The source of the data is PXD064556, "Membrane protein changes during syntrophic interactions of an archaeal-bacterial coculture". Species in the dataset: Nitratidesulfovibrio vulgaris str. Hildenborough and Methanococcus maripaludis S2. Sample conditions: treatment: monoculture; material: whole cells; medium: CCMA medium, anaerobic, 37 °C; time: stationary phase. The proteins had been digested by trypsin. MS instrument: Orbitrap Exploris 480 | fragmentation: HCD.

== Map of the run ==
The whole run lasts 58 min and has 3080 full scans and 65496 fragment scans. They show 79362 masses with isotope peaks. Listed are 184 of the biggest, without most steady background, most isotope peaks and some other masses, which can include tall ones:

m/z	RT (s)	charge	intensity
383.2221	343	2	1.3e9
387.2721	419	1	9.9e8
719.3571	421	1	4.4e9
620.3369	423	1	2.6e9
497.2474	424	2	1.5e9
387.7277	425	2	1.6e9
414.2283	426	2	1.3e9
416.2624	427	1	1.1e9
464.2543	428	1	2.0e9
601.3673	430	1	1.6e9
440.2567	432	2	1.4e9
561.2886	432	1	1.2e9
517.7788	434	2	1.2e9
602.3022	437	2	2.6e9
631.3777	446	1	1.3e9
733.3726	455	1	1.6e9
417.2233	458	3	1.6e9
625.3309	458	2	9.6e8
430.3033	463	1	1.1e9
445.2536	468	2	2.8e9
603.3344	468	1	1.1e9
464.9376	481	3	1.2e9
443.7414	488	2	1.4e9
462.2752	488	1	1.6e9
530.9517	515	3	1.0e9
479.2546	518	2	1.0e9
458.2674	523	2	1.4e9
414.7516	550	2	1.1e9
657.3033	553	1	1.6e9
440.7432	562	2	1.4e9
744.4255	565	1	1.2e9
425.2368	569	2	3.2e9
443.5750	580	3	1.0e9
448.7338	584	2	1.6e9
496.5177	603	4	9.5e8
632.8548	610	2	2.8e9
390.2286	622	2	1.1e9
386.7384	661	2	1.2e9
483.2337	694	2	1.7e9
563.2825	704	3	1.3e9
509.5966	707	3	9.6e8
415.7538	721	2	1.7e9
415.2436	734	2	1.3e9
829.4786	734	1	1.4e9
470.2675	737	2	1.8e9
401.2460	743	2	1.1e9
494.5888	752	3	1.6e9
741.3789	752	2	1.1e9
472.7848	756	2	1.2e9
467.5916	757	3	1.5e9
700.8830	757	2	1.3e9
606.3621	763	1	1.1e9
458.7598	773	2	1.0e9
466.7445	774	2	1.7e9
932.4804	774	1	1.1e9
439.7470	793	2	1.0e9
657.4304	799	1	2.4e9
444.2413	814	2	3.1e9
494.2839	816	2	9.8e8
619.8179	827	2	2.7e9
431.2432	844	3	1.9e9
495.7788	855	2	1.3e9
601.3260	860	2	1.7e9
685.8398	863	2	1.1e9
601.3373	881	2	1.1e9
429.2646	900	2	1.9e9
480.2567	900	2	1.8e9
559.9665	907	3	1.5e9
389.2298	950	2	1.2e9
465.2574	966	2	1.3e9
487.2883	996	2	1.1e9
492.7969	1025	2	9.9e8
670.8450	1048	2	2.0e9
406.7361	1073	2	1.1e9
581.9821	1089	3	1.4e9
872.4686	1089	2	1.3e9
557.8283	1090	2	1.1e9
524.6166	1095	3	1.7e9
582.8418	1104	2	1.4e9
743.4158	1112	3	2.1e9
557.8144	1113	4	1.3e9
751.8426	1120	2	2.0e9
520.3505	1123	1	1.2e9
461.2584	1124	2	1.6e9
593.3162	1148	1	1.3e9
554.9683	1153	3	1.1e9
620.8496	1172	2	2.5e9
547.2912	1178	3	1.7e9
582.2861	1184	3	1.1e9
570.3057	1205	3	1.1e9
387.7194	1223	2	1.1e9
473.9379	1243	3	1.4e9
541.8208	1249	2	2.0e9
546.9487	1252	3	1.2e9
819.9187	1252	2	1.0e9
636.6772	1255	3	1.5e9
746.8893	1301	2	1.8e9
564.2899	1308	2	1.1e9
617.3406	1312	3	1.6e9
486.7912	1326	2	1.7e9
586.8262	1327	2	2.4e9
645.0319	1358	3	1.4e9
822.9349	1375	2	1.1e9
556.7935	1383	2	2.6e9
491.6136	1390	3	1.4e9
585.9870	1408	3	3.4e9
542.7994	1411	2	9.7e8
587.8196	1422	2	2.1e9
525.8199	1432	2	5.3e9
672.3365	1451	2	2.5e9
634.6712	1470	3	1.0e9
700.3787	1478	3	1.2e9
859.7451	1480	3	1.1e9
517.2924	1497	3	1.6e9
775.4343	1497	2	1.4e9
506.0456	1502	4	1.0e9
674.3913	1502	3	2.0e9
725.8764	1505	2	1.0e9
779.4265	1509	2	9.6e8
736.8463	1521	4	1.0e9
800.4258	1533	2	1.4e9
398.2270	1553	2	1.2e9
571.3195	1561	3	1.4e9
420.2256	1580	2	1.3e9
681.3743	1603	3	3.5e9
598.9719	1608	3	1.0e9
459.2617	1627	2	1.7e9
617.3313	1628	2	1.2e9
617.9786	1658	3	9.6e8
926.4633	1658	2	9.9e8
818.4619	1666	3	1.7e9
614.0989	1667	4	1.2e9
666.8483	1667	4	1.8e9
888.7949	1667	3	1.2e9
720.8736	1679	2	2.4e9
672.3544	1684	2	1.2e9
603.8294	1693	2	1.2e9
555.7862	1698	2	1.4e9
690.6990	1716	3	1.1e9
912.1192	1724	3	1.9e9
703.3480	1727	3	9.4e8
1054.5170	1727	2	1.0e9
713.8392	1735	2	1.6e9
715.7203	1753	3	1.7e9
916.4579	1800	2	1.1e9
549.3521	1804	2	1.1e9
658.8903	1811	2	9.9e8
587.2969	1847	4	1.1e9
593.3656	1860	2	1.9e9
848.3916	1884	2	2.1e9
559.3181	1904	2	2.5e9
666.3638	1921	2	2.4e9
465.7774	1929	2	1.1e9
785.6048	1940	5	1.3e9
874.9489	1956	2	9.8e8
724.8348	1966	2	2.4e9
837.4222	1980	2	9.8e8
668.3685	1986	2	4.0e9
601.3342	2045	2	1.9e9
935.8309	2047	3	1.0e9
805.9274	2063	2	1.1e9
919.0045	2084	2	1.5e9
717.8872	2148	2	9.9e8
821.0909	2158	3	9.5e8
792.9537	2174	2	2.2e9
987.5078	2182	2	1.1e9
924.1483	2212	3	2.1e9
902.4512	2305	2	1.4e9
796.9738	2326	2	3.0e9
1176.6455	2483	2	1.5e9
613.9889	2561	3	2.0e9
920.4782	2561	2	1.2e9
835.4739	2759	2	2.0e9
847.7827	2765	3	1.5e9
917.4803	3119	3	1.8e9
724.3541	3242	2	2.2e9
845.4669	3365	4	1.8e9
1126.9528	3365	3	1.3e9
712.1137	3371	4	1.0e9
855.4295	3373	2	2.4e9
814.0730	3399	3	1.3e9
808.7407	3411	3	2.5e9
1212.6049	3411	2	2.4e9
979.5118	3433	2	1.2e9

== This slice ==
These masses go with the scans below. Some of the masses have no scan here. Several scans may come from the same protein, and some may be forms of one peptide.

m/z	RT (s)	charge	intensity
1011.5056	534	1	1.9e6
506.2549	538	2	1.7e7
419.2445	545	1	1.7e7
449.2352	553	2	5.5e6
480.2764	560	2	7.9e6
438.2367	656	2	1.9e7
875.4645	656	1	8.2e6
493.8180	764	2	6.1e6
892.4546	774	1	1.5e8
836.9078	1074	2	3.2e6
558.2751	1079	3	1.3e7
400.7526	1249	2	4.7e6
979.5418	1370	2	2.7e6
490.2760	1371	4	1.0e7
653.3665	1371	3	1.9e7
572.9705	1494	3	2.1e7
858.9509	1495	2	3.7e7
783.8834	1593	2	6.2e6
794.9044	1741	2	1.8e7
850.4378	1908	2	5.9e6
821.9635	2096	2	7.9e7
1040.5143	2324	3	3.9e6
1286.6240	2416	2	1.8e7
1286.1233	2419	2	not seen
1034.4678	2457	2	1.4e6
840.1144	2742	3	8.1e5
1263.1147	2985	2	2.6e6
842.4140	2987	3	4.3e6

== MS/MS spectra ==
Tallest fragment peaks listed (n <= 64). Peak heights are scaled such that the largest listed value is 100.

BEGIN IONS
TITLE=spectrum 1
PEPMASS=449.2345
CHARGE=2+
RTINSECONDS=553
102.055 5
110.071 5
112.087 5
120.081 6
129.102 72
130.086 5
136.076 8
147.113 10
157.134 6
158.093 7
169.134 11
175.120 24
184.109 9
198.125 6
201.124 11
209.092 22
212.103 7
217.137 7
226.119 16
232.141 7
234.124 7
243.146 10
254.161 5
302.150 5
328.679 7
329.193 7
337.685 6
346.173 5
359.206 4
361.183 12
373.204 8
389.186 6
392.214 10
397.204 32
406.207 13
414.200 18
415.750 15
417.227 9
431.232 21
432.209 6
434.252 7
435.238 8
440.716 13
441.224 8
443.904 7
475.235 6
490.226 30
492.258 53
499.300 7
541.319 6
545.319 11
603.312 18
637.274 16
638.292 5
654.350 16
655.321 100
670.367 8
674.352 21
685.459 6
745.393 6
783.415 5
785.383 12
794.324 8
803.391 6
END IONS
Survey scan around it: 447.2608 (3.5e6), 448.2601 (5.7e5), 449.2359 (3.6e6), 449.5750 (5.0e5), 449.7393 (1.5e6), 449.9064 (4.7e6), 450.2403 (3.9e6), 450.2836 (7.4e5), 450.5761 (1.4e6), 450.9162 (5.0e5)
Proposed peptides:
1. NKYGPYR: 0.99
Source protein: Tetrahydromethanopterin S-methyltransferase subunit E (mtrE, Q6LWZ4)
Marked peaks: 175.120: y1 +R, 435.238: y3 +PY, 492.258: y4 +G, 655.321: y5 +Y, 783.415: y6 +K, 392.214: y6^2, 243.146: b2 +NK, 406.207: b3 +Y, 158.093: y1-NH3, 475.235: y4-NH3, 638.292: y5-NH3, 226.119: b2-NH3, 389.186: b3-NH3, 440.716: precursor-NH3^2, 112.087: imm(R-NH3), 136.076: imm(Y)
Probable second peptide in the scan: RPYKEALEEGR (3+, m/z 449.91): 232.141: y2, 254.161: b2, 361.183: y3, 417.227: b3, 490.226: y4, 545.319: b4, 603.312: y5, 674.352: y6, 803.391: y7

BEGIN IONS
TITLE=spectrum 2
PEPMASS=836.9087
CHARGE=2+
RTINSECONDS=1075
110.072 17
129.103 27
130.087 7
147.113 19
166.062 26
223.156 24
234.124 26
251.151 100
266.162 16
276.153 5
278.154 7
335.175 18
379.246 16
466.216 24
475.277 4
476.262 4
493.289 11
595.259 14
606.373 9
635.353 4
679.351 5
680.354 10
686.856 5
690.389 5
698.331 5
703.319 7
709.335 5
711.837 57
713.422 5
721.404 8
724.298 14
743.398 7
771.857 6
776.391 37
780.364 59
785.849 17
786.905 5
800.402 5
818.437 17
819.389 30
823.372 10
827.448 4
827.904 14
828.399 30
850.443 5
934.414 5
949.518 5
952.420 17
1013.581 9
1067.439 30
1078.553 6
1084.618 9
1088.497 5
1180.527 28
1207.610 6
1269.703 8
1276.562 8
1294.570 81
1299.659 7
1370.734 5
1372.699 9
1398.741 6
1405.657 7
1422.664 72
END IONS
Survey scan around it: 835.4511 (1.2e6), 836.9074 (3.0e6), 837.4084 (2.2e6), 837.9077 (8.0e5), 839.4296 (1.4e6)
Proposed peptides:
1. LHKNLDEVEEMGMK: 0.99
Source protein: 2-oxosuberate synthase, first step (aksA, Q6M0W5)
Marked peaks: 147.113: y1 +K, 278.154: y2 +M, 335.175: y3 +G, 466.216: y4 +M, 595.259: y5 +E, 724.298: y6 +E, 823.372: y7 +V, 952.420: y8 +E, 1067.439: y9 +D, 1180.527: y10 +L, 1294.570: y11 +N, 1422.664: y12 +K, 711.837: y12^2, 780.364: y13^2 +H, 251.151: b2 +LH, 379.246: b3 +K, 493.289: b4 +N, 606.373: b5 +L, 721.404: b6 +D, 850.443: b7 +E, 949.518: b8 +V, 1078.553: b9 +E, 698.331: b12^2 +EMG, 129.103: y1-H2O, 130.087: y1-NH3, 1276.562: y11-H2O, 703.319: y12-NH3^2, 771.857: y13-NH3^2, 475.277: b4-H2O, 476.262: b4-NH3, 223.156: a2, 827.904: precursor-H2O^2, 828.399: precursor-NH3^2, 266.162: internal HK, 110.072: imm(H)

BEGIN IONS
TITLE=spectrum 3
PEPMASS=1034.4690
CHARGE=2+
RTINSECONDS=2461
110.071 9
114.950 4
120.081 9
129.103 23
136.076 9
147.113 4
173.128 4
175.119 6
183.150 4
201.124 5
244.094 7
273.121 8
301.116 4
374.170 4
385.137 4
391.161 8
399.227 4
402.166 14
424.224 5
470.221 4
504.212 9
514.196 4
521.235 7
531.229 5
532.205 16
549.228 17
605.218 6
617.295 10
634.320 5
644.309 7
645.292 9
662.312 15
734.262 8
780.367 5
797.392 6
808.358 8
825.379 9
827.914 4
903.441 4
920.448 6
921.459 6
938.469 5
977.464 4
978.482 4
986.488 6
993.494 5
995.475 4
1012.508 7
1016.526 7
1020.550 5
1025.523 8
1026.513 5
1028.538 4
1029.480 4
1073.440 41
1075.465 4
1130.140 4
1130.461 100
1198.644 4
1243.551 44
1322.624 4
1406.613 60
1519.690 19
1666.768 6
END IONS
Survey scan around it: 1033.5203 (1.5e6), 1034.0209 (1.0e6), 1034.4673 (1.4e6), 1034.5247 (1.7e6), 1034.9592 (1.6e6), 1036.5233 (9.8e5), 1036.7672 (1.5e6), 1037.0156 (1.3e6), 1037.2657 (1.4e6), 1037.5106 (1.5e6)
Proposed peptides: unidentified

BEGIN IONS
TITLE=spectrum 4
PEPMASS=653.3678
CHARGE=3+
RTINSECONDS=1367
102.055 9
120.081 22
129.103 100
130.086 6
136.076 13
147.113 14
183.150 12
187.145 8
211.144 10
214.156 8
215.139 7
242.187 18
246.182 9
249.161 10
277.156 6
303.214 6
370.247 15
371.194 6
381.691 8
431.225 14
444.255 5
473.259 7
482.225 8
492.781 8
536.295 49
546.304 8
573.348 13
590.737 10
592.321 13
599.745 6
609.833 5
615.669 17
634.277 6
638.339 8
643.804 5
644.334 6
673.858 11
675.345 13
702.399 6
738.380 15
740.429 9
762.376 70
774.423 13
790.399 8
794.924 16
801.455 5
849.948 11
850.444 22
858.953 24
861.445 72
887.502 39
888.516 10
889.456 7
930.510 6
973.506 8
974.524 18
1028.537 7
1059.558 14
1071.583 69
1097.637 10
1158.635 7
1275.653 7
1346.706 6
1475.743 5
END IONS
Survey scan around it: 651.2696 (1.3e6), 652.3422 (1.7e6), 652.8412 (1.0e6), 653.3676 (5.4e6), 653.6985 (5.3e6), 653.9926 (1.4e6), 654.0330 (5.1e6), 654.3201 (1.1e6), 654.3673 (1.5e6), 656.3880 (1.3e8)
Proposed peptides:
1. IKQIEAGFPIVSENERK: 0.99
Source protein: 2-oxosuberate synthase, first step (aksA, Q6M0W5)
Marked peaks: 147.113: y1 +K, 303.214: y2 +R, 546.304: y4 +NE, 675.345: y5 +E, 762.376: y6 +S, 381.691: y6^2, 861.445: y7 +V, 431.225: y7^2, 974.524: y8 +I, 1071.583: y9 +P, 536.295: y9^2, 609.833: y10^2 +F, 638.339: y11^2 +G, 1346.706: y12 +A, 673.858: y12^2, 1475.743: y13 +E, 738.380: y13^2, 794.924: y14^2 +I, 858.953: y15^2 +Q, 615.669: y16^3 +K, 242.187: b2 +IK, 370.247: b3 +Q, 740.429: b7, 887.502: b8 +F, 444.255: b8^2, 492.781: b9^2 +P, 1097.637: b10 +I, 129.103: y1-H2O, 130.086: y1-NH3, 849.948: y15-H2O^2, 850.444: y15-NH3^2, 183.150: internal PI-CO, 211.144: internal PI, 371.194: internal QIE, 102.055: imm(E), 120.081: imm(F)

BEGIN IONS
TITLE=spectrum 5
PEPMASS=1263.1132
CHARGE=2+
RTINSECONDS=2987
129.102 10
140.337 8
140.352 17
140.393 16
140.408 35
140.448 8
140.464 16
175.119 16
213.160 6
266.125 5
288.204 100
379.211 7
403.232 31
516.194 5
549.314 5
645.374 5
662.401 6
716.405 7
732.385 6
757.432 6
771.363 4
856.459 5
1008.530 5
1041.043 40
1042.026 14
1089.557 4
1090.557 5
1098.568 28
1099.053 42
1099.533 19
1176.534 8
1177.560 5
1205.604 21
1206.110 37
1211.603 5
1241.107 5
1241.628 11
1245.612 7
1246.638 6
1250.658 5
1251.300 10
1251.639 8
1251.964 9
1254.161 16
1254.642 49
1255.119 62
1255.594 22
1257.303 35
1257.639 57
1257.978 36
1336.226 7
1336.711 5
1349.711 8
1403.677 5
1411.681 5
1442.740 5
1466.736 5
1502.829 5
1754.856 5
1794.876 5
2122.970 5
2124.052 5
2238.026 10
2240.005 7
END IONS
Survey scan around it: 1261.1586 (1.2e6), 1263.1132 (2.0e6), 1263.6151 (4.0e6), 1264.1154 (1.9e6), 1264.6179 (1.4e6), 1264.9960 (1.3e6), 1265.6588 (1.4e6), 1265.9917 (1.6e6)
Proposed peptides:
1. DVDDAVREFENINLYTIDDLR: 0.99
Source protein: Glutamyl-tRNA reductase (hemA, Q6M130)
Marked peaks: 175.119: y1 +R, 288.204: y2 +L, 403.232: y3 +D, 732.385: y6 +TID, 1008.530: y8 +LY, 1349.711: y11 +NIN, 1754.856: y14 +EFE, 1041.043: y17^2 +AVR, 1098.568: y18^2 +D, 1205.604: y20^2 +VD, 516.194: b5, 771.363: b7 +VR, 1176.534: b10 +EFE, 2122.970: b18, 2238.026: b19 +D, 1089.557: y18-H2O^2, 1206.110: y20^2 M+1

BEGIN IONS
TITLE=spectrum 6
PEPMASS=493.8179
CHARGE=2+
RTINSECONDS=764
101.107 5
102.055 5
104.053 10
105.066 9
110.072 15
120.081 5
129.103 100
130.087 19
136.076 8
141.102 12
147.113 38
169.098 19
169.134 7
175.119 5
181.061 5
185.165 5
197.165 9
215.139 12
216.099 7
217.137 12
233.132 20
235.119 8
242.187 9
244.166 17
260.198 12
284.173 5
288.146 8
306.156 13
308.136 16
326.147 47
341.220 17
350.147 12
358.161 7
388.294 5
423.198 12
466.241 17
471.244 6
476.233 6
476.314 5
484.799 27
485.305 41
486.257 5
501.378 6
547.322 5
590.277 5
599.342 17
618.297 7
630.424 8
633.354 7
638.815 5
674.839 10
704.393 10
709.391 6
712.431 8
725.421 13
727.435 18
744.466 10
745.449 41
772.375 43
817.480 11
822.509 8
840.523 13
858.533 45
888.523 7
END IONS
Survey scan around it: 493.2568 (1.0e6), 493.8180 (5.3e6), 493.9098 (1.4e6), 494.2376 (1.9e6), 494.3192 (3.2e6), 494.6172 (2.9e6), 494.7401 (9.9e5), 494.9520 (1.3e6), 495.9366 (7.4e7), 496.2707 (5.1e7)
Proposed peptides:
1. KLDELKIK: 0.99
Source protein: 2-oxosuberate synthase, first step (aksA, Q6M0W5)
Marked peaks: 147.113: y1 +K, 260.198: y2 +I, 388.294: y3 +K, 501.378: y4 +L, 630.424: y5 +E, 745.449: y6 +D, 858.533: y7 +L, 242.187: b2 +KL, 486.257: b4 +DE, 599.342: b5 +L, 727.435: b6 +K, 840.523: b7 +I, 129.103: y1-H2O, 130.087: y1-NH3, 235.119: b4-NH3^2, 822.509: b7-H2O, 101.107: a1, 485.305: precursor-NH3^2, 358.161: internal LDE, 471.244: internal LDEL, 102.055: imm(E)

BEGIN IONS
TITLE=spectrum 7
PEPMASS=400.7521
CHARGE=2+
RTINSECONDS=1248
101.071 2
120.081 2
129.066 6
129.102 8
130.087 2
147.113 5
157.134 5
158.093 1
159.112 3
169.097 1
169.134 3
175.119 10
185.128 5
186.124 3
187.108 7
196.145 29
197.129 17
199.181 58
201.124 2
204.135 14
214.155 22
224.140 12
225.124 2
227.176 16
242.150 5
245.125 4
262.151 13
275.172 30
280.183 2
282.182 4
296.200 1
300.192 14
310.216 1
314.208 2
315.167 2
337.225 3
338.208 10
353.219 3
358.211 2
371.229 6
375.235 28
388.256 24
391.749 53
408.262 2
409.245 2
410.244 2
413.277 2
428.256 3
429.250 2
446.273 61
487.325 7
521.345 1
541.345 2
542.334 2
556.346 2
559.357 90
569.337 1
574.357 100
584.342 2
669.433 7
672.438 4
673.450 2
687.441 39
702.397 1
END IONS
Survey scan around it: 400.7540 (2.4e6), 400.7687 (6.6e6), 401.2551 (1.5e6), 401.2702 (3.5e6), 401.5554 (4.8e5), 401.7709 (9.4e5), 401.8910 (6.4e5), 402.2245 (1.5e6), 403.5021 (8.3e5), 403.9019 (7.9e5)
Proposed peptides:
1. QILALSR: 0.99
Source protein: 2-oxosuberate synthase, first step (aksA, Q6M0W5)
Marked peaks: 175.119: y1 +R, 262.151: y2 +S, 375.235: y3 +L, 446.273: y4 +A, 559.357: y5 +L, 280.183: y5^2, 672.438: y6 +I, 242.150: b2 +QI, 158.093: y1-NH3, 245.125: y2-NH3, 358.211: y3-NH3, 429.250: y4-NH3, 541.345: y5-H2O, 542.334: y5-NH3, 224.140: b2-H2O, 225.124: b2-NH3, 337.225: b3-H2O, 338.208: b3-NH3, 408.262: b4-H2O, 409.245: b4-NH3, 521.345: b5-H2O, 101.071: a1, 214.155: a2, 391.749: precursor-H2O^2, 157.134: internal LA-CO, 185.128: internal LA, 199.181: internal IL-CO, 201.124: internal LS, 227.176: internal IL

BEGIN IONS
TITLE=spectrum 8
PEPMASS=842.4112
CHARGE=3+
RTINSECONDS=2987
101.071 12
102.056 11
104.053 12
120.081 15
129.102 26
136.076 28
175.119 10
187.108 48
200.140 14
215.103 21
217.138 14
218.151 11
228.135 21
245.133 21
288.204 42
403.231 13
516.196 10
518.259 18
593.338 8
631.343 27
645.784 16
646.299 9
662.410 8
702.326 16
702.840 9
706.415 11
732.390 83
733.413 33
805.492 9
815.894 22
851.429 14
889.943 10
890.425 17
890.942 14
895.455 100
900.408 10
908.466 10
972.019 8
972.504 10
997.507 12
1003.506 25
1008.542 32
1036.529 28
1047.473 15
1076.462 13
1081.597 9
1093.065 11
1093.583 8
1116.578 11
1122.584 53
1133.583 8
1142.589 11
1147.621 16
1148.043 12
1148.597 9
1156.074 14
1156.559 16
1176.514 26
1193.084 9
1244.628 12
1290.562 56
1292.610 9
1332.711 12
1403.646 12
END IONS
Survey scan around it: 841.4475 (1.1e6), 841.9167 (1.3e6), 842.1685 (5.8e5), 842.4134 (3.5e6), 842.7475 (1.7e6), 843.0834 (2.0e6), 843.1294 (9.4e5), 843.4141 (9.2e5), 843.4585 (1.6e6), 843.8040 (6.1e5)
Same neutral mass as scan 5, in a different charge state and at about the same time. Shared peaks include that scan's b5, b10, y1, y2, y3, y6 and y8.
Proposed peptides:
1. DVDDAVREFENINLYTIDDLR: 0.99
Source protein: Glutamyl-tRNA reductase (hemA, Q6M130)
Marked peaks: 175.119: y1 +R, 288.204: y2 +L, 403.231: y3 +D, 518.259: y4 +D, 631.343: y5 +I, 732.390: y6 +T, 895.455: y7 +Y, 1008.542: y8 +L, 1122.584: y9 +N, 1156.074: y19^2, 215.103: b2 +DV, 516.196: b5 +DDA, 900.408: b8 +VRE, 1047.473: b9 +F, 1176.514: b10 +E, 1290.562: b11 +N, 645.784: b11^2, 1403.646: b12 +I, 702.326: b12^2, 815.894: b14^2 +NL, 187.108: a2, 200.140: internal NI-CO, 228.135: internal NI, 102.056: imm(E), 120.081: imm(F), 136.076: imm(Y)

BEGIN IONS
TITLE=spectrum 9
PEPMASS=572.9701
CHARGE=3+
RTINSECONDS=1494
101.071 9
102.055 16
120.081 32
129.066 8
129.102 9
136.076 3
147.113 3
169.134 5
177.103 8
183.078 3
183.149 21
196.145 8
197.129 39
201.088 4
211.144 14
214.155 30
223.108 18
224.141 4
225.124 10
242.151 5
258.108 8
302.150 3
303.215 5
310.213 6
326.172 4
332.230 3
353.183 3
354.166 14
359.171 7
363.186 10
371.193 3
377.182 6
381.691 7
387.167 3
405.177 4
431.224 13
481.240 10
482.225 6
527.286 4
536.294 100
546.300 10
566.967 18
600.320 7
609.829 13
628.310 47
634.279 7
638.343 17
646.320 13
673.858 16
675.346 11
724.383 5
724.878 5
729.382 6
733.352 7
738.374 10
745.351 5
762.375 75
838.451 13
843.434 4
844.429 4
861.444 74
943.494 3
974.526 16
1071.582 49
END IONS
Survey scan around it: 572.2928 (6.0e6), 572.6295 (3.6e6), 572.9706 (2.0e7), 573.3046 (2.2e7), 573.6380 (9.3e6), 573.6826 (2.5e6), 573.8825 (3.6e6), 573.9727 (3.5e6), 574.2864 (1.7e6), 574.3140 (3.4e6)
Against scan 4, this peptide measures about 241.19 Da lighter. Shared peaks include scan 4's y7^2, y8, y9, y9^2, y10^2, y11^2, y12^2 and y13^2. Shifted by that mass: scan 4's b8 to 646.320 (b6 here).
Proposed peptides:
1. QIEAGFPIVSENERK: 0.99
Source protein: 2-oxosuberate synthase, first step (aksA, Q6M0W5)
Marked peaks: 147.113: y1 +K, 303.215: y2 +R, 546.300: y4 +NE, 675.346: y5 +E, 762.375: y6 +S, 381.691: y6^2, 861.444: y7 +V, 431.224: y7^2, 974.526: y8 +I, 1071.582: y9 +P, 536.294: y9^2, 609.829: y10^2 +F, 638.343: y11^2 +G, 673.858: y12^2 +A, 738.374: y13^2 +E, 242.151: b2 +QI, 371.193: b3 +E, 646.320: b6 +AGF, 129.102: y1-H2O, 745.351: y6-NH3, 843.434: y7-H2O, 527.286: y9-H2O^2, 224.141: b2-H2O, 225.124: b2-NH3, 353.183: b3-H2O, 354.166: b3-NH3, 481.240: b5-H2O, 482.225: b5-NH3, 628.310: b6-H2O, 838.451: b8-H2O, 101.071: a1, 214.155: a2, 566.967: precursor-H2O^3, 129.066: internal AG, 183.078: internal EA-H2O, 183.149: internal PI-CO, 201.088: internal EA, 211.144: internal PI, 258.108: internal EAG, 302.150: internal GFP, 310.213: internal PIV, 405.177: internal EAGF, 102.055: imm(E), 120.081: imm(F)

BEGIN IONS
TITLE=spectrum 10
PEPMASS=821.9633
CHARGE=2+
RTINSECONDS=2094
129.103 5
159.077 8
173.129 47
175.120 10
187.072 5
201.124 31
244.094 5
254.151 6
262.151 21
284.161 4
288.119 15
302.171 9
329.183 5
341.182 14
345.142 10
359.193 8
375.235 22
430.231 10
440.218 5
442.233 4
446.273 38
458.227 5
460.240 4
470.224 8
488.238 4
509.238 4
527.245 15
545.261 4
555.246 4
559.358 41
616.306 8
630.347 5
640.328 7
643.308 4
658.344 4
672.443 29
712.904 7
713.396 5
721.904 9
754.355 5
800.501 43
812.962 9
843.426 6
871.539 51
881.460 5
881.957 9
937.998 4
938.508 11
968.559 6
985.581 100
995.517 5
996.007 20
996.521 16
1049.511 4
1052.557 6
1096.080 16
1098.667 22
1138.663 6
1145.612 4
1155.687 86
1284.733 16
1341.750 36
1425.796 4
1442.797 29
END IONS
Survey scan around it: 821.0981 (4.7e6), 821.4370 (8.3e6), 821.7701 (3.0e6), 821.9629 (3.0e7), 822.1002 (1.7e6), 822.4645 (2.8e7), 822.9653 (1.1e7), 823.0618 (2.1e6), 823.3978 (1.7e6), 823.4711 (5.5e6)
Relative to scan 7, this peptide measures about 842.42 Da heavier. Recurring here: that scan's y1, y2, y3, y4, y5 and y6.
Proposed peptides:
1. SITGEGLNAQILALSR: 0.99
Source protein: 2-oxosuberate synthase, first step (aksA, Q6M0W5)
Marked peaks: 175.120: y1 +R, 262.151: y2 +S, 375.235: y3 +L, 446.273: y4 +A, 559.358: y5 +L, 672.443: y6 +I, 800.501: y7 +Q, 871.539: y8 +A, 985.581: y9 +N, 1098.667: y10 +L, 1155.687: y11 +G, 1284.733: y12 +E, 1341.750: y13 +G, 1442.797: y14 +T, 721.904: y14^2, 201.124: b2 +SI, 302.171: b3 +T, 359.193: b4 +G, 488.238: b5 +E, 545.261: b6 +G, 658.344: b7 +L, 843.426: b9 +NA, 968.559: y9-NH3, 1138.663: y11-NH3, 712.904: y14-H2O^2, 713.396: y14-NH3^2, 284.161: b3-H2O, 341.182: b4-H2O, 470.224: b5-H2O, 527.245: b6-H2O, 640.328: b7-H2O, 173.129: a2, 460.240: a5, 630.347: a7, 812.962: precursor-H2O^2, 159.077: internal TG, 187.072: internal GE, 244.094: internal GEG, 288.119: internal TGE, 345.142: internal TGEG

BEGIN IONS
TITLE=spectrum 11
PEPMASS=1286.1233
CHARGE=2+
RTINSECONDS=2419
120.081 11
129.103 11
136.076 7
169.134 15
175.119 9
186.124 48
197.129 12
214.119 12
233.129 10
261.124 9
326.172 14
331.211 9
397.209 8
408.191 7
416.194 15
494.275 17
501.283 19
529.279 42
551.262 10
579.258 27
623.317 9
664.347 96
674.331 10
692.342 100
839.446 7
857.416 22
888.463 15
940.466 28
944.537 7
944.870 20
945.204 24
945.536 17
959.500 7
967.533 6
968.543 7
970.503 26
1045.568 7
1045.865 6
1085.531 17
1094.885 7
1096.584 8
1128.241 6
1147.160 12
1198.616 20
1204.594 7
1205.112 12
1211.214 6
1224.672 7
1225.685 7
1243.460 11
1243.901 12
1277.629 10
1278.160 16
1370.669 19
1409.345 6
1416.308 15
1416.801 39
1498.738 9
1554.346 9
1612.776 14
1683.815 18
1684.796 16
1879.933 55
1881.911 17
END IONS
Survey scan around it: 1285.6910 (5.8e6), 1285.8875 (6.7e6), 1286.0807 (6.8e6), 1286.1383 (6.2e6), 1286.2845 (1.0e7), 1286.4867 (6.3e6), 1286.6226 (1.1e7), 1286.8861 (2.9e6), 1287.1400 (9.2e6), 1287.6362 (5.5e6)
Proposed peptides:
1. YPFGGGIPVANQGDIDIYAEYGVR: 0.90
Source protein: Tetrahydromethanopterin S-methyltransferase subunit E (mtrE, Q6LWZ4)
Marked peaks: 175.119: y1 +R, 331.211: y3 +GV, 494.275: y4 +Y, 623.317: y5 +E, 857.416: y7 +YA, 970.503: y8 +I, 1085.531: y9 +D, 1198.616: y10 +I, 1370.669: y12 +GD, 1498.738: y13 +Q, 1612.776: y14 +N, 1683.815: y15 +A, 1879.933: y17 +PV, 940.466: y17^2, 1204.594: y23^2, 261.124: b2 +YP, 408.191: b3 +F, 579.258: b6 +GGG, 692.342: b7 +I, 888.463: b9 +PV, 959.500: b10 +A, 674.331: b7-H2O, 233.129: a2, 551.262: a6, 664.347: a7, 1277.629: precursor-NH3^2, 169.134: internal PV-CO, 197.129: internal PV, 416.194: internal PFGGG, 529.279: internal PFGGGI, 120.081: imm(F), 136.076: imm(Y)

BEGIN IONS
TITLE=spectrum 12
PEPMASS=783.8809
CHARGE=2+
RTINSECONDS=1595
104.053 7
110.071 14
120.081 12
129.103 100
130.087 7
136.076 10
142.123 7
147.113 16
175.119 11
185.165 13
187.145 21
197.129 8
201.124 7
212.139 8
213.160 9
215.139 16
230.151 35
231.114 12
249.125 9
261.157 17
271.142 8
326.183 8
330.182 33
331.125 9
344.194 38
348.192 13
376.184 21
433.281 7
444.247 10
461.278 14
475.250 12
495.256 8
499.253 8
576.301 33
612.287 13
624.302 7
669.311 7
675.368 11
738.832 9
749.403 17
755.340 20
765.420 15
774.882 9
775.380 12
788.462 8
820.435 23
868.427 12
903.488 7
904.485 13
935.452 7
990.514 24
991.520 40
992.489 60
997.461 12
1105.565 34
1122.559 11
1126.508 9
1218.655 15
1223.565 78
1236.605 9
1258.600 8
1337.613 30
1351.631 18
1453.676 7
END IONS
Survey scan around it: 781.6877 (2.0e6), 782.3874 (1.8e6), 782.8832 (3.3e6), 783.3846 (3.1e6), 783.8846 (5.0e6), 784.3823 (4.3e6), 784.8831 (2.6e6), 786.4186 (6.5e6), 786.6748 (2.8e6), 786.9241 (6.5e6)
Proposed peptides:
1. TKNPEEIMENFSK: 0.99
Source protein: Glutamyl-tRNA reductase (hemA, Q6M130)
Marked peaks: 147.113: y1 +K, 495.256: y4 +NFS, 624.302: y5 +E, 755.340: y6 +M, 868.427: y7 +I, 997.461: y8 +E, 1126.508: y9 +E, 1223.565: y10 +P, 612.287: y10^2, 1337.613: y11 +N, 669.311: y11^2, 230.151: b2 +TK, 344.194: b3 +N, 129.103: y1-H2O, 130.087: y1-NH3, 212.139: b2-H2O, 326.183: b3-H2O, 774.882: precursor-H2O^2, 104.053: imm(M), 120.081: imm(F), 775.380: precursor-H2O^2 M+1

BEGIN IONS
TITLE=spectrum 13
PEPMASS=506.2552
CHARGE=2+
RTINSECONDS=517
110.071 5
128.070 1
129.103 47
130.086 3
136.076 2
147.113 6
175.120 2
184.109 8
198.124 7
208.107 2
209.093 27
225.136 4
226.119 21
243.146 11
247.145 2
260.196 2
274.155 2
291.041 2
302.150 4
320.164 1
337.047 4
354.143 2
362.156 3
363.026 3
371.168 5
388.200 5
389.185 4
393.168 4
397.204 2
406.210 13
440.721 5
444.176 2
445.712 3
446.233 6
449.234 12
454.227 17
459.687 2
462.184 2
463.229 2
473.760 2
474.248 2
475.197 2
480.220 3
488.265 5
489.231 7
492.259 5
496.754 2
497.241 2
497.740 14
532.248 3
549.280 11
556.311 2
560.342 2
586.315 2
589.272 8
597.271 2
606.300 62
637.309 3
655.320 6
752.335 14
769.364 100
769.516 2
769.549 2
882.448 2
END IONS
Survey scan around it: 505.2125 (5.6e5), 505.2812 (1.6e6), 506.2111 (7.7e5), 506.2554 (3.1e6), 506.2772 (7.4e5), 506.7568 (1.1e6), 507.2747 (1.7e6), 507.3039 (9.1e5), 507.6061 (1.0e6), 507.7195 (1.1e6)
Against scan 1, this peptide measures about 114.04 Da heavier. Recurring here: that scan's b2 and b3. Moved by the same mass, divided by the ion's charge: scan 1's y3 to 549.280 (y4 here), y4 to 606.300 (y5 here), y5 to 769.364 (y6 here), y6^2 to 449.234 (y7^2 here).
Proposed peptides:
1. NKYGPYRN: 0.98
Source protein: Tetrahydromethanopterin S-methyltransferase subunit E (mtrE, Q6LWZ4)
Marked peaks: 549.280: y4, 606.300: y5 +G, 769.364: y6 +Y, 449.234: y7^2 +K, 243.146: b2 +NK, 406.210: b3 +Y, 463.229: b4 +G, 532.248: y4-NH3, 589.272: y5-NH3, 752.335: y6-NH3, 440.721: y7-NH3^2, 225.136: b2-H2O, 226.119: b2-NH3, 388.200: b3-H2O, 389.185: b3-NH3, 497.740: precursor-NH3^2, 474.248: internal GPYR, 136.076: imm(Y)

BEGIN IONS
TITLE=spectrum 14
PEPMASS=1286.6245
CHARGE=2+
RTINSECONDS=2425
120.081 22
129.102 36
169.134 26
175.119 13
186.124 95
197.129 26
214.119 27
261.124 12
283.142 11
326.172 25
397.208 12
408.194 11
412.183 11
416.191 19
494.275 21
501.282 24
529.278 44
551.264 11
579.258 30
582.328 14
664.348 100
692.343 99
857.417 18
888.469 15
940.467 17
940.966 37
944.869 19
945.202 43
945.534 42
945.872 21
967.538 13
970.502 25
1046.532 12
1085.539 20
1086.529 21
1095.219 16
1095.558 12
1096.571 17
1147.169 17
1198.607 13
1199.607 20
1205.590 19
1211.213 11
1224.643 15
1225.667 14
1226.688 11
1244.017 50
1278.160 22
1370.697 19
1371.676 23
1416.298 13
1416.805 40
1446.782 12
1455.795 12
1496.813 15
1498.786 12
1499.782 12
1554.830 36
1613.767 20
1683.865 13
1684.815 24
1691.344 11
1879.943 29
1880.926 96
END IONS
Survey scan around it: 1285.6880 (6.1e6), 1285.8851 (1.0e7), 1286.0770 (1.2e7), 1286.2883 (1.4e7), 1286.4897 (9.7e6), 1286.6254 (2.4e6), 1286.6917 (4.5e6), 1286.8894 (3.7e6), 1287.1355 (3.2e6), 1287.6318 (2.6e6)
Relative to scan 11, this peptide measures about 1.00 Da heavier. Shared peaks include scan 11's b7, b9, y1, y4, y7, y8, y9 and y10. Moved by the same mass, divided by the ion's charge: that scan's y14 to 1613.767, y17 to 1880.926, y17^2 to 940.966.
Proposed peptides:
1. YPFGGGIPVAN[+0.9840]QGDIDIYAEYGVR: 0.55
2. YPFGGGIPVANQ[+0.9840]GDIDIYAEYGVR: 0.35
Localization is not certain.
Source protein: Tetrahydromethanopterin S-methyltransferase subunit E (mtrE, Q6LWZ4)
Marked peaks, taking the likeliest candidate: 175.119: y1 +R, 494.275: y4 +YGV, 857.417: y7 +YAE, 970.502: y8 +I, 1085.539: y9 +D, 1198.607: y10 +I, 1613.767: y14, 1880.926: y17 +PVA, 940.966: y17^2, 261.124: b2 +YP, 408.194: b3 +F, 579.258: b6 +GGG, 692.343: b7 +I, 888.469: b9 +PV, 551.264: a6, 664.348: a7, 529.278: internal PFGGGI, 120.081: imm(F)

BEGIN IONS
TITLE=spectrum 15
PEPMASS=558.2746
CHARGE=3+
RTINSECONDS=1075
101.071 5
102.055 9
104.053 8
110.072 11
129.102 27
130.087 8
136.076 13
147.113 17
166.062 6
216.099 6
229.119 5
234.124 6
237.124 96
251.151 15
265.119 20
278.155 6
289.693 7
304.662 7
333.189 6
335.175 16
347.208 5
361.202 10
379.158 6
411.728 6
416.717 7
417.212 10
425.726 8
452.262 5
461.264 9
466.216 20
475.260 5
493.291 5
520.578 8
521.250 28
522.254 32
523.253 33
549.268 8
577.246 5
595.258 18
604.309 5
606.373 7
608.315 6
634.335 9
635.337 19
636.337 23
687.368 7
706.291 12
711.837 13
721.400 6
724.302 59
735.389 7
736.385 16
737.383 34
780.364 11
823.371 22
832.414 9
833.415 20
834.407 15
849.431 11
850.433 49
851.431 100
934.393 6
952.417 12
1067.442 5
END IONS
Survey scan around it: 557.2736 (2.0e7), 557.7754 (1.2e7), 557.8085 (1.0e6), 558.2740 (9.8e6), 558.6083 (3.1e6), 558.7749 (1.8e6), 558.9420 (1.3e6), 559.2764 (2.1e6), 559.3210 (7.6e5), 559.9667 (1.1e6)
The same neutral mass as scan 2, in a different charge state and at about the same time. Shared peaks include that scan's y4, y5, y6, y7, y8, y9, y12^2 and y13^2.
Proposed peptides:
1. LHKNLDEVEEMGMK: 0.99
Source protein: 2-oxosuberate synthase, first step (aksA, Q6M0W5)
Marked peaks: 147.113: y1 +K, 278.155: y2 +M, 335.175: y3 +G, 466.216: y4 +M, 595.258: y5 +E, 724.302: y6 +E, 823.371: y7 +V, 952.417: y8 +E, 1067.442: y9 +D, 711.837: y12^2 +KNL, 780.364: y13^2 +H, 520.578: y13^3, 251.151: b2 +LH, 493.291: b4 +KN, 606.373: b5 +L, 721.400: b6 +D, 361.202: b6^2, 425.726: b7^2 +E, 475.260: b8^2 +V, 129.102: y1-H2O, 130.087: y1-NH3, 577.246: y5-H2O, 706.291: y6-H2O, 833.415: b7-NH3, 416.717: b7-H2O^2, 417.212: b7-NH3^2, 102.055: imm(E), 104.053: imm(M), 110.072: imm(H)
Probable second peptide in the scan: TYNTLGMGTR (2+, m/z 557.27): 265.119: b2, 333.189: y3, 521.250: y5, 634.335: y6, 849.431: y8

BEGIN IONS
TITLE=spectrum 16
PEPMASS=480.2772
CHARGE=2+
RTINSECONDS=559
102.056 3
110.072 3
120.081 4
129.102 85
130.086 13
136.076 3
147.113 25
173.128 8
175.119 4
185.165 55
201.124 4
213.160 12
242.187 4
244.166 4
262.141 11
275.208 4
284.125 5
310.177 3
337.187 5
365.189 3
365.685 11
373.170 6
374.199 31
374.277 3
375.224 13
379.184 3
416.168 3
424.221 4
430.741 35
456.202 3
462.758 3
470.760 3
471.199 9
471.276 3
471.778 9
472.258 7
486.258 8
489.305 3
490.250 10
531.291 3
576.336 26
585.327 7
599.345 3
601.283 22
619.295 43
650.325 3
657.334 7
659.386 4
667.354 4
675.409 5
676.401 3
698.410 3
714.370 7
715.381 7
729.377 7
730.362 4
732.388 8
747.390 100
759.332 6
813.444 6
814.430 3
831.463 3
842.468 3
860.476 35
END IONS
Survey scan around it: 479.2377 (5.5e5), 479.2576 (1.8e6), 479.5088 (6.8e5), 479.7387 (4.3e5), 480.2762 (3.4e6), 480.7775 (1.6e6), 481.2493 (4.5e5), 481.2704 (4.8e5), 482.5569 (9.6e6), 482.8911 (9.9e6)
Proposed peptides:
1. VLKEDIDK: 0.99
Source protein: 2-oxosuberate synthase, first step (aksA, Q6M0W5)
Marked peaks: 147.113: y1 +K, 262.141: y2 +D, 375.224: y3 +I, 490.250: y4 +D, 619.295: y5 +E, 747.390: y6 +K, 374.199: y6^2, 860.476: y7 +L, 430.741: y7^2, 213.160: b2 +VL, 585.327: b5 +KED, 698.410: b6 +I, 813.444: b7 +D, 129.102: y1-H2O, 130.086: y1-NH3, 601.283: y5-H2O, 729.377: y6-H2O, 730.362: y6-NH3, 365.685: y6-NH3^2, 842.468: y7-H2O, 185.165: a2, 242.187: internal LK, 373.170: internal KED, 486.258: internal LKED, 102.056: imm(E)

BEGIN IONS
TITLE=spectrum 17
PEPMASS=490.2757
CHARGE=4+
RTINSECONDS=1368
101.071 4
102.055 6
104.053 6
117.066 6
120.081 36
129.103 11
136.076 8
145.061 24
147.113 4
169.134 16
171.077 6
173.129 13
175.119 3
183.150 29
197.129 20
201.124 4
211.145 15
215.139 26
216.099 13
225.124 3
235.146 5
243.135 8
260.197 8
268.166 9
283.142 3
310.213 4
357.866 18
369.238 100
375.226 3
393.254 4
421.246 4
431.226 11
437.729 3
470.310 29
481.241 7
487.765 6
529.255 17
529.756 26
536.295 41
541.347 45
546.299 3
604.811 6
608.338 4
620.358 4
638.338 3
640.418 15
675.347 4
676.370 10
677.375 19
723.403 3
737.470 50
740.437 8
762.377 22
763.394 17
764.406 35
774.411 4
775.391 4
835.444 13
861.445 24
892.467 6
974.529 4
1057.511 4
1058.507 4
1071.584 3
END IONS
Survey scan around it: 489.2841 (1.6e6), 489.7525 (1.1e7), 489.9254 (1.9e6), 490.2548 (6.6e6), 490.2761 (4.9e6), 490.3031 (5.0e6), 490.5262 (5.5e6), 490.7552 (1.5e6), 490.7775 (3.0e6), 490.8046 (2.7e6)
The same neutral mass as scan 4, in a different charge state and at about the same time. Recurring here: that scan's y5, y6, y7, y7^2, y8, y9, y9^2 and y11^2.
Proposed peptides:
1. IKQIEAGFPIVSENERK: 0.99
Source protein: 2-oxosuberate synthase, first step (aksA, Q6M0W5)
Marked peaks: 147.113: y1 +K, 546.299: y4 +NER, 675.347: y5 +E, 762.377: y6 +S, 861.445: y7 +V, 431.226: y7^2, 974.529: y8 +I, 487.765: y8^2, 1071.584: y9 +P, 536.295: y9^2, 357.866: y9^3, 638.338: y11^2 +GF, 740.437: b7, 129.103: y1-H2O, 723.403: b7-NH3, 310.213: internal PIV, 101.071: imm(Q), 102.055: imm(E), 120.081: imm(F)

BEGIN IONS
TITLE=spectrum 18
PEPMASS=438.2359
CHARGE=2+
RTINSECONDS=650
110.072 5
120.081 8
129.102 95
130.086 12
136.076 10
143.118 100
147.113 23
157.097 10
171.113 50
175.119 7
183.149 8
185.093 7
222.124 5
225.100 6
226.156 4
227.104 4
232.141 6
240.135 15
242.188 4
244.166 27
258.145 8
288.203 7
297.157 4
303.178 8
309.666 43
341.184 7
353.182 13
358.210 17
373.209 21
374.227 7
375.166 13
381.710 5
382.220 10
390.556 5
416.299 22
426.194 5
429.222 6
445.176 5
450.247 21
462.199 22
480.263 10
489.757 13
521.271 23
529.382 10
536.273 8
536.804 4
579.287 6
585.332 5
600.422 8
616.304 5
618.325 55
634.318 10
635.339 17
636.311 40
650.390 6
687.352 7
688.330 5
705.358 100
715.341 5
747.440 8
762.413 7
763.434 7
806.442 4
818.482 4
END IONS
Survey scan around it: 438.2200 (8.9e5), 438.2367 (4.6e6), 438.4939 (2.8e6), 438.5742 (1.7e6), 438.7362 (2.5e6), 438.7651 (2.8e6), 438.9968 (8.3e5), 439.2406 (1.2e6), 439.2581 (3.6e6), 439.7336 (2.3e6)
Proposed peptides:
1. AVSPYNPK: 0.99
Source protein: 2-oxosuberate synthase, first step (aksA, Q6M0W5)
Marked peaks: 147.113: y1 +K, 244.166: y2 +P, 358.210: y3 +N, 521.271: y4 +Y, 618.325: y5 +P, 309.666: y5^2, 705.358: y6 +S, 353.182: y6^2, 171.113: b2 +AV, 258.145: b3 +S, 129.102: y1-H2O, 130.086: y1-NH3, 226.156: y2-H2O, 341.184: y3-NH3, 687.352: y6-H2O, 688.330: y6-NH3, 240.135: b3-H2O, 143.118: a2, 157.097: internal SP-CO, 185.093: internal SP, 375.166: internal PYN, 462.199: internal SPYN, 136.076: imm(Y)
Probable second peptide in the scan: LKVYPEK (2+, m/z 438.76): 242.188: b2, 373.209: y3, 536.273: y4, 635.339: y5, 763.434: y6

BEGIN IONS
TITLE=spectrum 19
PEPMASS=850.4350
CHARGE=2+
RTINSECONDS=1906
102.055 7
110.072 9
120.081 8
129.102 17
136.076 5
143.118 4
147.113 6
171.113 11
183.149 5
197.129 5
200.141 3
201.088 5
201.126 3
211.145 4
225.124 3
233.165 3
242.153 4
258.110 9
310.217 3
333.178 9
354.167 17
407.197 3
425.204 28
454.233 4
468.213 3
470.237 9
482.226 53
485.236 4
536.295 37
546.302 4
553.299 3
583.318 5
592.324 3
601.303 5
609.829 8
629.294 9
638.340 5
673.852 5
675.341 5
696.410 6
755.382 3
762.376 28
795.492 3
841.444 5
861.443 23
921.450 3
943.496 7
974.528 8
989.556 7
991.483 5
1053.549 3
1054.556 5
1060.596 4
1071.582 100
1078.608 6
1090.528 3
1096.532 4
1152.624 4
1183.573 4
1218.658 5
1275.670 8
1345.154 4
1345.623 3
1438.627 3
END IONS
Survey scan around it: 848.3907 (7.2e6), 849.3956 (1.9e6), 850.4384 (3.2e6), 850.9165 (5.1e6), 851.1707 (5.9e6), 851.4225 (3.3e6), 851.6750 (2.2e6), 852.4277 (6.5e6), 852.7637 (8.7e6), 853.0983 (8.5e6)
Against scan 9, the neutral mass is about 17.03 Da lighter. The peaks in common include that scan's y6, y7, y8, y9, y9^2, y10^2, y11^2 and y12^2. Moved by the same mass: scan 9's b2 to 225.124, b3 to 354.167, b6 to 629.294.
Proposed peptides:
1. [-17.0265]-QIEAGFPIVSENERK: 0.99
Source protein: 2-oxosuberate synthase, first step (aksA, Q6M0W5)
Marked peaks: 147.113: y1 +K, 546.302: y4 +NER, 675.341: y5 +E, 762.376: y6 +S, 861.443: y7 +V, 974.528: y8 +I, 1071.582: y9 +P, 536.295: y9^2, 1218.658: y10 +F, 609.829: y10^2, 1275.670: y11 +G, 638.340: y11^2, 673.852: y12^2 +A, 225.124: b2 +[-17.0265]-QI, 354.167: b3 +E, 425.204: b4 +A, 482.226: b5 +G, 629.294: b6 +F, 129.102: y1-H2O, 1054.556: y9-NH3, 407.197: b4-H2O, 197.129: a2, 454.233: a5, 601.303: a6, 183.149: internal PI-CO, 201.088: internal EA, 211.145: internal PI, 258.110: internal EAG, 102.055: imm(E), 120.081: imm(F)
Probable second peptide in the scan: IGAENLIGEHGDLVDEIDENNYGHVIIHGEK (4+, m/z 850.67): 171.113: b2, 333.178: y3, 470.237: y4, 485.236: b5, 583.318: y5, 696.410: y6, 989.556: y9, 1152.624: y10

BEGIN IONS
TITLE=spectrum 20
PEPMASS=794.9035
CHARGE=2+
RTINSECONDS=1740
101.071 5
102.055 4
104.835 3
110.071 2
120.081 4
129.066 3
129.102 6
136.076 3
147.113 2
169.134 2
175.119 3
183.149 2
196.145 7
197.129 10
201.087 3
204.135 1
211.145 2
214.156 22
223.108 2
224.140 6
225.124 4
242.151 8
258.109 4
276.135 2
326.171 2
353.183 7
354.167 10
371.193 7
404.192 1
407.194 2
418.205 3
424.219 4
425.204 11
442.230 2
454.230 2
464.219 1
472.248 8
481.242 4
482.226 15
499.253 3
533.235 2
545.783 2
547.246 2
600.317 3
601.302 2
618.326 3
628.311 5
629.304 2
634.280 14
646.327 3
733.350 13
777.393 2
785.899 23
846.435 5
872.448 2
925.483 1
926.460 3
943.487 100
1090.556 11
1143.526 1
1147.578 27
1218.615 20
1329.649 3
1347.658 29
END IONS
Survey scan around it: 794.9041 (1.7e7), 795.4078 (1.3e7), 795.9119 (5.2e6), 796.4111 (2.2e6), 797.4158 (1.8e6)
Against scan 9, this peptide measures about 128.10 Da lighter. The peaks in common include scan 9's b2, b3 and b6. Shifted by that mass: that scan's y2 to 175.119 (y1 here), y4 to 418.205 (y3 here), y5 to 547.246 (y4 here), y6 to 634.280 (y5 here), y7 to 733.350 (y6 here).
Proposed peptides:
1. QIEAGFPIVSENER: 0.99
Source protein: 2-oxosuberate synthase, first step (aksA, Q6M0W5)
Marked peaks: 175.119: y1 +R, 418.205: y3 +NE, 547.246: y4 +E, 634.280: y5 +S, 733.350: y6 +V, 846.435: y7 +I, 943.487: y8 +P, 472.248: y8^2, 1090.556: y9 +F, 545.783: y9^2, 1147.578: y10 +G, 1218.615: y11 +A, 1347.658: y12 +E, 242.151: b2 +QI, 371.193: b3 +E, 442.230: b4 +A, 499.253: b5 +G, 646.327: b6 +F, 925.483: y8-H2O, 926.460: y8-NH3, 601.302: y11-NH3^2, 1329.649: y12-H2O, 224.140: b2-H2O, 225.124: b2-NH3, 353.183: b3-H2O, 354.167: b3-NH3, 424.219: b4-H2O, 425.204: b4-NH3, 481.242: b5-H2O, 482.226: b5-NH3, 628.311: b6-H2O, 101.071: a1, 214.156: a2, 618.326: a6, 785.899: precursor-H2O^2, 129.066: internal AG, 183.149: internal PI-CO, 201.087: internal EA, 211.145: internal PI, 258.109: internal EAG, 276.135: internal AGF, 102.055: imm(E), 120.081: imm(F)

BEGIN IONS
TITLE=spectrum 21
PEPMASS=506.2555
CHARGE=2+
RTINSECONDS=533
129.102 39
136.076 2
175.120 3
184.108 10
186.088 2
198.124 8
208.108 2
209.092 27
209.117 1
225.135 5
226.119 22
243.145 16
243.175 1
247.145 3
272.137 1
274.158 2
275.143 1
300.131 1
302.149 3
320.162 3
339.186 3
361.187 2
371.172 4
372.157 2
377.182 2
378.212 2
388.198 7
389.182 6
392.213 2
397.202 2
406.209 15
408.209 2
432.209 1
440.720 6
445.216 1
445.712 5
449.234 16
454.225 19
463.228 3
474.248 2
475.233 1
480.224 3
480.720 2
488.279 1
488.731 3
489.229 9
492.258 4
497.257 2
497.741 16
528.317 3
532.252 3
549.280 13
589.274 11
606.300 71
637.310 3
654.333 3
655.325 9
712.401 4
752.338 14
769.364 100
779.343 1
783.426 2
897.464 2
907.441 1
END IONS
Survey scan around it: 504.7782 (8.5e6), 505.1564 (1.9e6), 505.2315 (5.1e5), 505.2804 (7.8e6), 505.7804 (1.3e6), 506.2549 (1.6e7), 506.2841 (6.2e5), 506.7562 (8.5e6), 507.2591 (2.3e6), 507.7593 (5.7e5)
The same precursor as scan 13 and at about the same time. Shared peaks include scan 13's b2, b3, b4, y4, y5, y6 and y7^2.
Proposed peptides:
1. NKYGPYRN: 0.99
Source protein: Tetrahydromethanopterin S-methyltransferase subunit E (mtrE, Q6LWZ4)
Marked peaks: 549.280: y4, 275.143: y4^2, 606.300: y5 +G, 769.364: y6 +Y, 897.464: y7 +K, 449.234: y7^2, 243.145: b2 +NK, 406.209: b3 +Y, 463.228: b4 +G, 272.137: y2-NH3, 532.252: y4-NH3, 589.274: y5-NH3, 752.338: y6-NH3, 440.720: y7-NH3^2, 225.135: b2-H2O, 226.119: b2-NH3, 388.198: b3-H2O, 389.182: b3-NH3, 445.216: b4-H2O, 378.212: a3, 497.741: precursor-NH3^2, 474.248: internal GPYR, 136.076: imm(Y)

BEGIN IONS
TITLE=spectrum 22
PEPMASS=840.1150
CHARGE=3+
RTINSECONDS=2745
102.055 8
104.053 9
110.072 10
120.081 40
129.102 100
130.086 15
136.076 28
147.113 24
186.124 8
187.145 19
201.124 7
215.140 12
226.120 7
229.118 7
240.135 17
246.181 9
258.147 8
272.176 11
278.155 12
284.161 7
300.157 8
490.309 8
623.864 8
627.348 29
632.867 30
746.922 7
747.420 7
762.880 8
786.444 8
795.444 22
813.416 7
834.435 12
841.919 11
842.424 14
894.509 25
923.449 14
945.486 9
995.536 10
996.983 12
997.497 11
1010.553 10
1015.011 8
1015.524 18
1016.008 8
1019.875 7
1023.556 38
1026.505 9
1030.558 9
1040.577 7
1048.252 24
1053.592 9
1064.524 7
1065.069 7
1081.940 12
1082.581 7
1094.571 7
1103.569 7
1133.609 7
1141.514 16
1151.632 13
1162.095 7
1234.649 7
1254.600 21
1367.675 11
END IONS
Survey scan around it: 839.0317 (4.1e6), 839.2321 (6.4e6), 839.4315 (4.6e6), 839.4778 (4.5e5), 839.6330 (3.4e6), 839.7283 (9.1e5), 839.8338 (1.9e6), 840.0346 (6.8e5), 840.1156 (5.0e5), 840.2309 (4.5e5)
Proposed peptides:
1. RIEEVPAVEKIIDEEYDVLMK: 0.99
Source protein: Glutamyl-tRNA reductase (hemA, Q6M130)
Marked peaks: 147.113: y1 +K, 278.155: y2 +M, 490.309: y4 +VL, 1141.514: y9, 1254.600: y10 +I, 1367.675: y11 +I, 627.348: b5, 795.444: b7 +PA, 894.509: b8 +V, 1023.556: b9 +E, 1151.632: b10 +K, 632.867: b11^2 +I, 746.922: b13^2 +ID, 1015.011: b17^2, 129.102: y1-H2O, 130.086: y1-NH3, 623.864: b11-H2O^2, 834.435: precursor-NH3^3, 300.157: internal AVE, 102.055: imm(E), 104.053: imm(M), 136.076: imm(Y), 747.420: b13^2 M+1

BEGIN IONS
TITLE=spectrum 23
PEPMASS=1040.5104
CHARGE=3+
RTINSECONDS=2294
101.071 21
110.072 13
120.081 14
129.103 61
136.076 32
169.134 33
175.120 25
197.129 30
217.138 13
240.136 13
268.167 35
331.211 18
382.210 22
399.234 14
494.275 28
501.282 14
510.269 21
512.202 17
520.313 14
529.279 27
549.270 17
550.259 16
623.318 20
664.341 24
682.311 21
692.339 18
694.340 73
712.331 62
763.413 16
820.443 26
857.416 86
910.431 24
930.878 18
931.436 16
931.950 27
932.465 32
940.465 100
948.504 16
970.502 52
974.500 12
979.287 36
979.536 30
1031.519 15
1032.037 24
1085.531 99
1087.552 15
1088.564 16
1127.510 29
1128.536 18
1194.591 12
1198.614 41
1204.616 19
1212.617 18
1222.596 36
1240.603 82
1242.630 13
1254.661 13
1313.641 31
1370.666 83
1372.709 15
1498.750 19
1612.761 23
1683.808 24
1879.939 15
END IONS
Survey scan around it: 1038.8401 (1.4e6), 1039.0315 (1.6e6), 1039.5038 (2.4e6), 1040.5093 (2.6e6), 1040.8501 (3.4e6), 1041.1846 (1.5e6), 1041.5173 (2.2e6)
Against scan 11, this peptide measures about 548.28 Da heavier. Recurring here: scan 11's y9, y10, y12, y14, y15, y17, y17^2 and y23^2. Moved by the same mass: that scan's b6 to 1127.510 (b10 here), b7 to 1240.603 (b11 here).
Proposed peptides:
1. EYQKYPFGGGIPVANQGDIDIYAEYGVR: 0.99
Source protein: Tetrahydromethanopterin S-methyltransferase subunit E (mtrE, Q6LWZ4)
Marked peaks: 175.120: y1 +R, 331.211: y3 +GV, 494.275: y4 +Y, 623.318: y5 +E, 857.416: y7 +YA, 970.502: y8 +I, 1085.531: y9 +D, 1198.614: y10 +I, 1313.641: y11 +D, 1370.666: y12 +G, 1612.761: y14 +NQ, 1683.808: y15 +A, 1879.939: y17 +PV, 940.465: y17^2, 1204.616: y23^2, 549.270: b4, 712.331: b5 +Y, 1127.510: b10, 1240.603: b11 +I, 931.950: y17-NH3^2, 1222.596: b11-H2O, 1212.617: a11, 169.134: internal PV-CO, 197.129: internal PV, 268.167: internal GIP, 382.210: internal PVAN, 510.269: internal PVANQ, 529.279: internal PFGGGI, 101.071: imm(Q), 120.081: imm(F), 136.076: imm(Y)

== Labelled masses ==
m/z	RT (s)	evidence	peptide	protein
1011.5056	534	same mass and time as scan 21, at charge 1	NKYGPYRN	mtrE
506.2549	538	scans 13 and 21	NKYGPYRN	mtrE
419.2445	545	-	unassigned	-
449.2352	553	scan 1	NKYGPYR	mtrE
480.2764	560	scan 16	VLKEDIDK	aksA
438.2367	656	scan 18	AVSPYNPK	aksA
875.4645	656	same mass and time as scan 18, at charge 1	AVSPYNPK	aksA
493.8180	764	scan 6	KLDELKIK	aksA
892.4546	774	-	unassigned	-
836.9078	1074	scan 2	LHKNLDEVEEMGMK	aksA
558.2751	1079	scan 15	LHKNLDEVEEMGMK	aksA
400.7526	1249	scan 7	QILALSR	aksA
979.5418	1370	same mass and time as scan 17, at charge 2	IKQIEAGFPIVSENERK	aksA
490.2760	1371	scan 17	IKQIEAGFPIVSENERK	aksA
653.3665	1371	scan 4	IKQIEAGFPIVSENERK	aksA
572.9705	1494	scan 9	QIEAGFPIVSENERK	aksA
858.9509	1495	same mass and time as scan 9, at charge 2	QIEAGFPIVSENERK	aksA
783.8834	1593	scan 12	TKNPEEIMENFSK	hemA
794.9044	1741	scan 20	QIEAGFPIVSENER	aksA
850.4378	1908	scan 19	[-17.0265]-QIEAGFPIVSENERK	aksA
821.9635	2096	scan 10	SITGEGLNAQILALSR	aksA
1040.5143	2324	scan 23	EYQKYPFGGGIPVANQGDIDIYAEYGVR	mtrE
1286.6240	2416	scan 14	YPFGGGIPVAN[+0.9840]QGDIDIYAEYGVR (site uncertain)	mtrE
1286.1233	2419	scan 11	YPFGGGIPVANQGDIDIYAEYGVR	mtrE
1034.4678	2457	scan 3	unassigned	-
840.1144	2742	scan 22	RIEEVPAVEKIIDEEYDVLMK	hemA
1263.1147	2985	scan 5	DVDDAVREFENINLYTIDDLR	hemA
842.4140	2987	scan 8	DVDDAVREFENINLYTIDDLR	hemA

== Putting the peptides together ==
- Scans 1, 11, 13, 14, 21 and 23: 4 peptides of Tetrahydromethanopterin S-methyltransferase subunit E (mtrE, Q6LWZ4). These scans cover residues 192-219 and 292-299 of its 299 residues.
- Scans 2, 4, 6, 7, 9, 10, 15, 16, 17, 18, 19 and 20: 9 peptides of 2-oxosuberate synthase, first step (aksA, Q6M0W5). These scans cover residues 5-12, 47-69, 73-96 and 120-133 of its 386 residues.
- Scans 5, 8, 12 and 22: 3 peptides of Glutamyl-tRNA reductase (hemA, Q6M130). These scans cover residues 253-273, 283-303 and 338-350 of its 382 residues.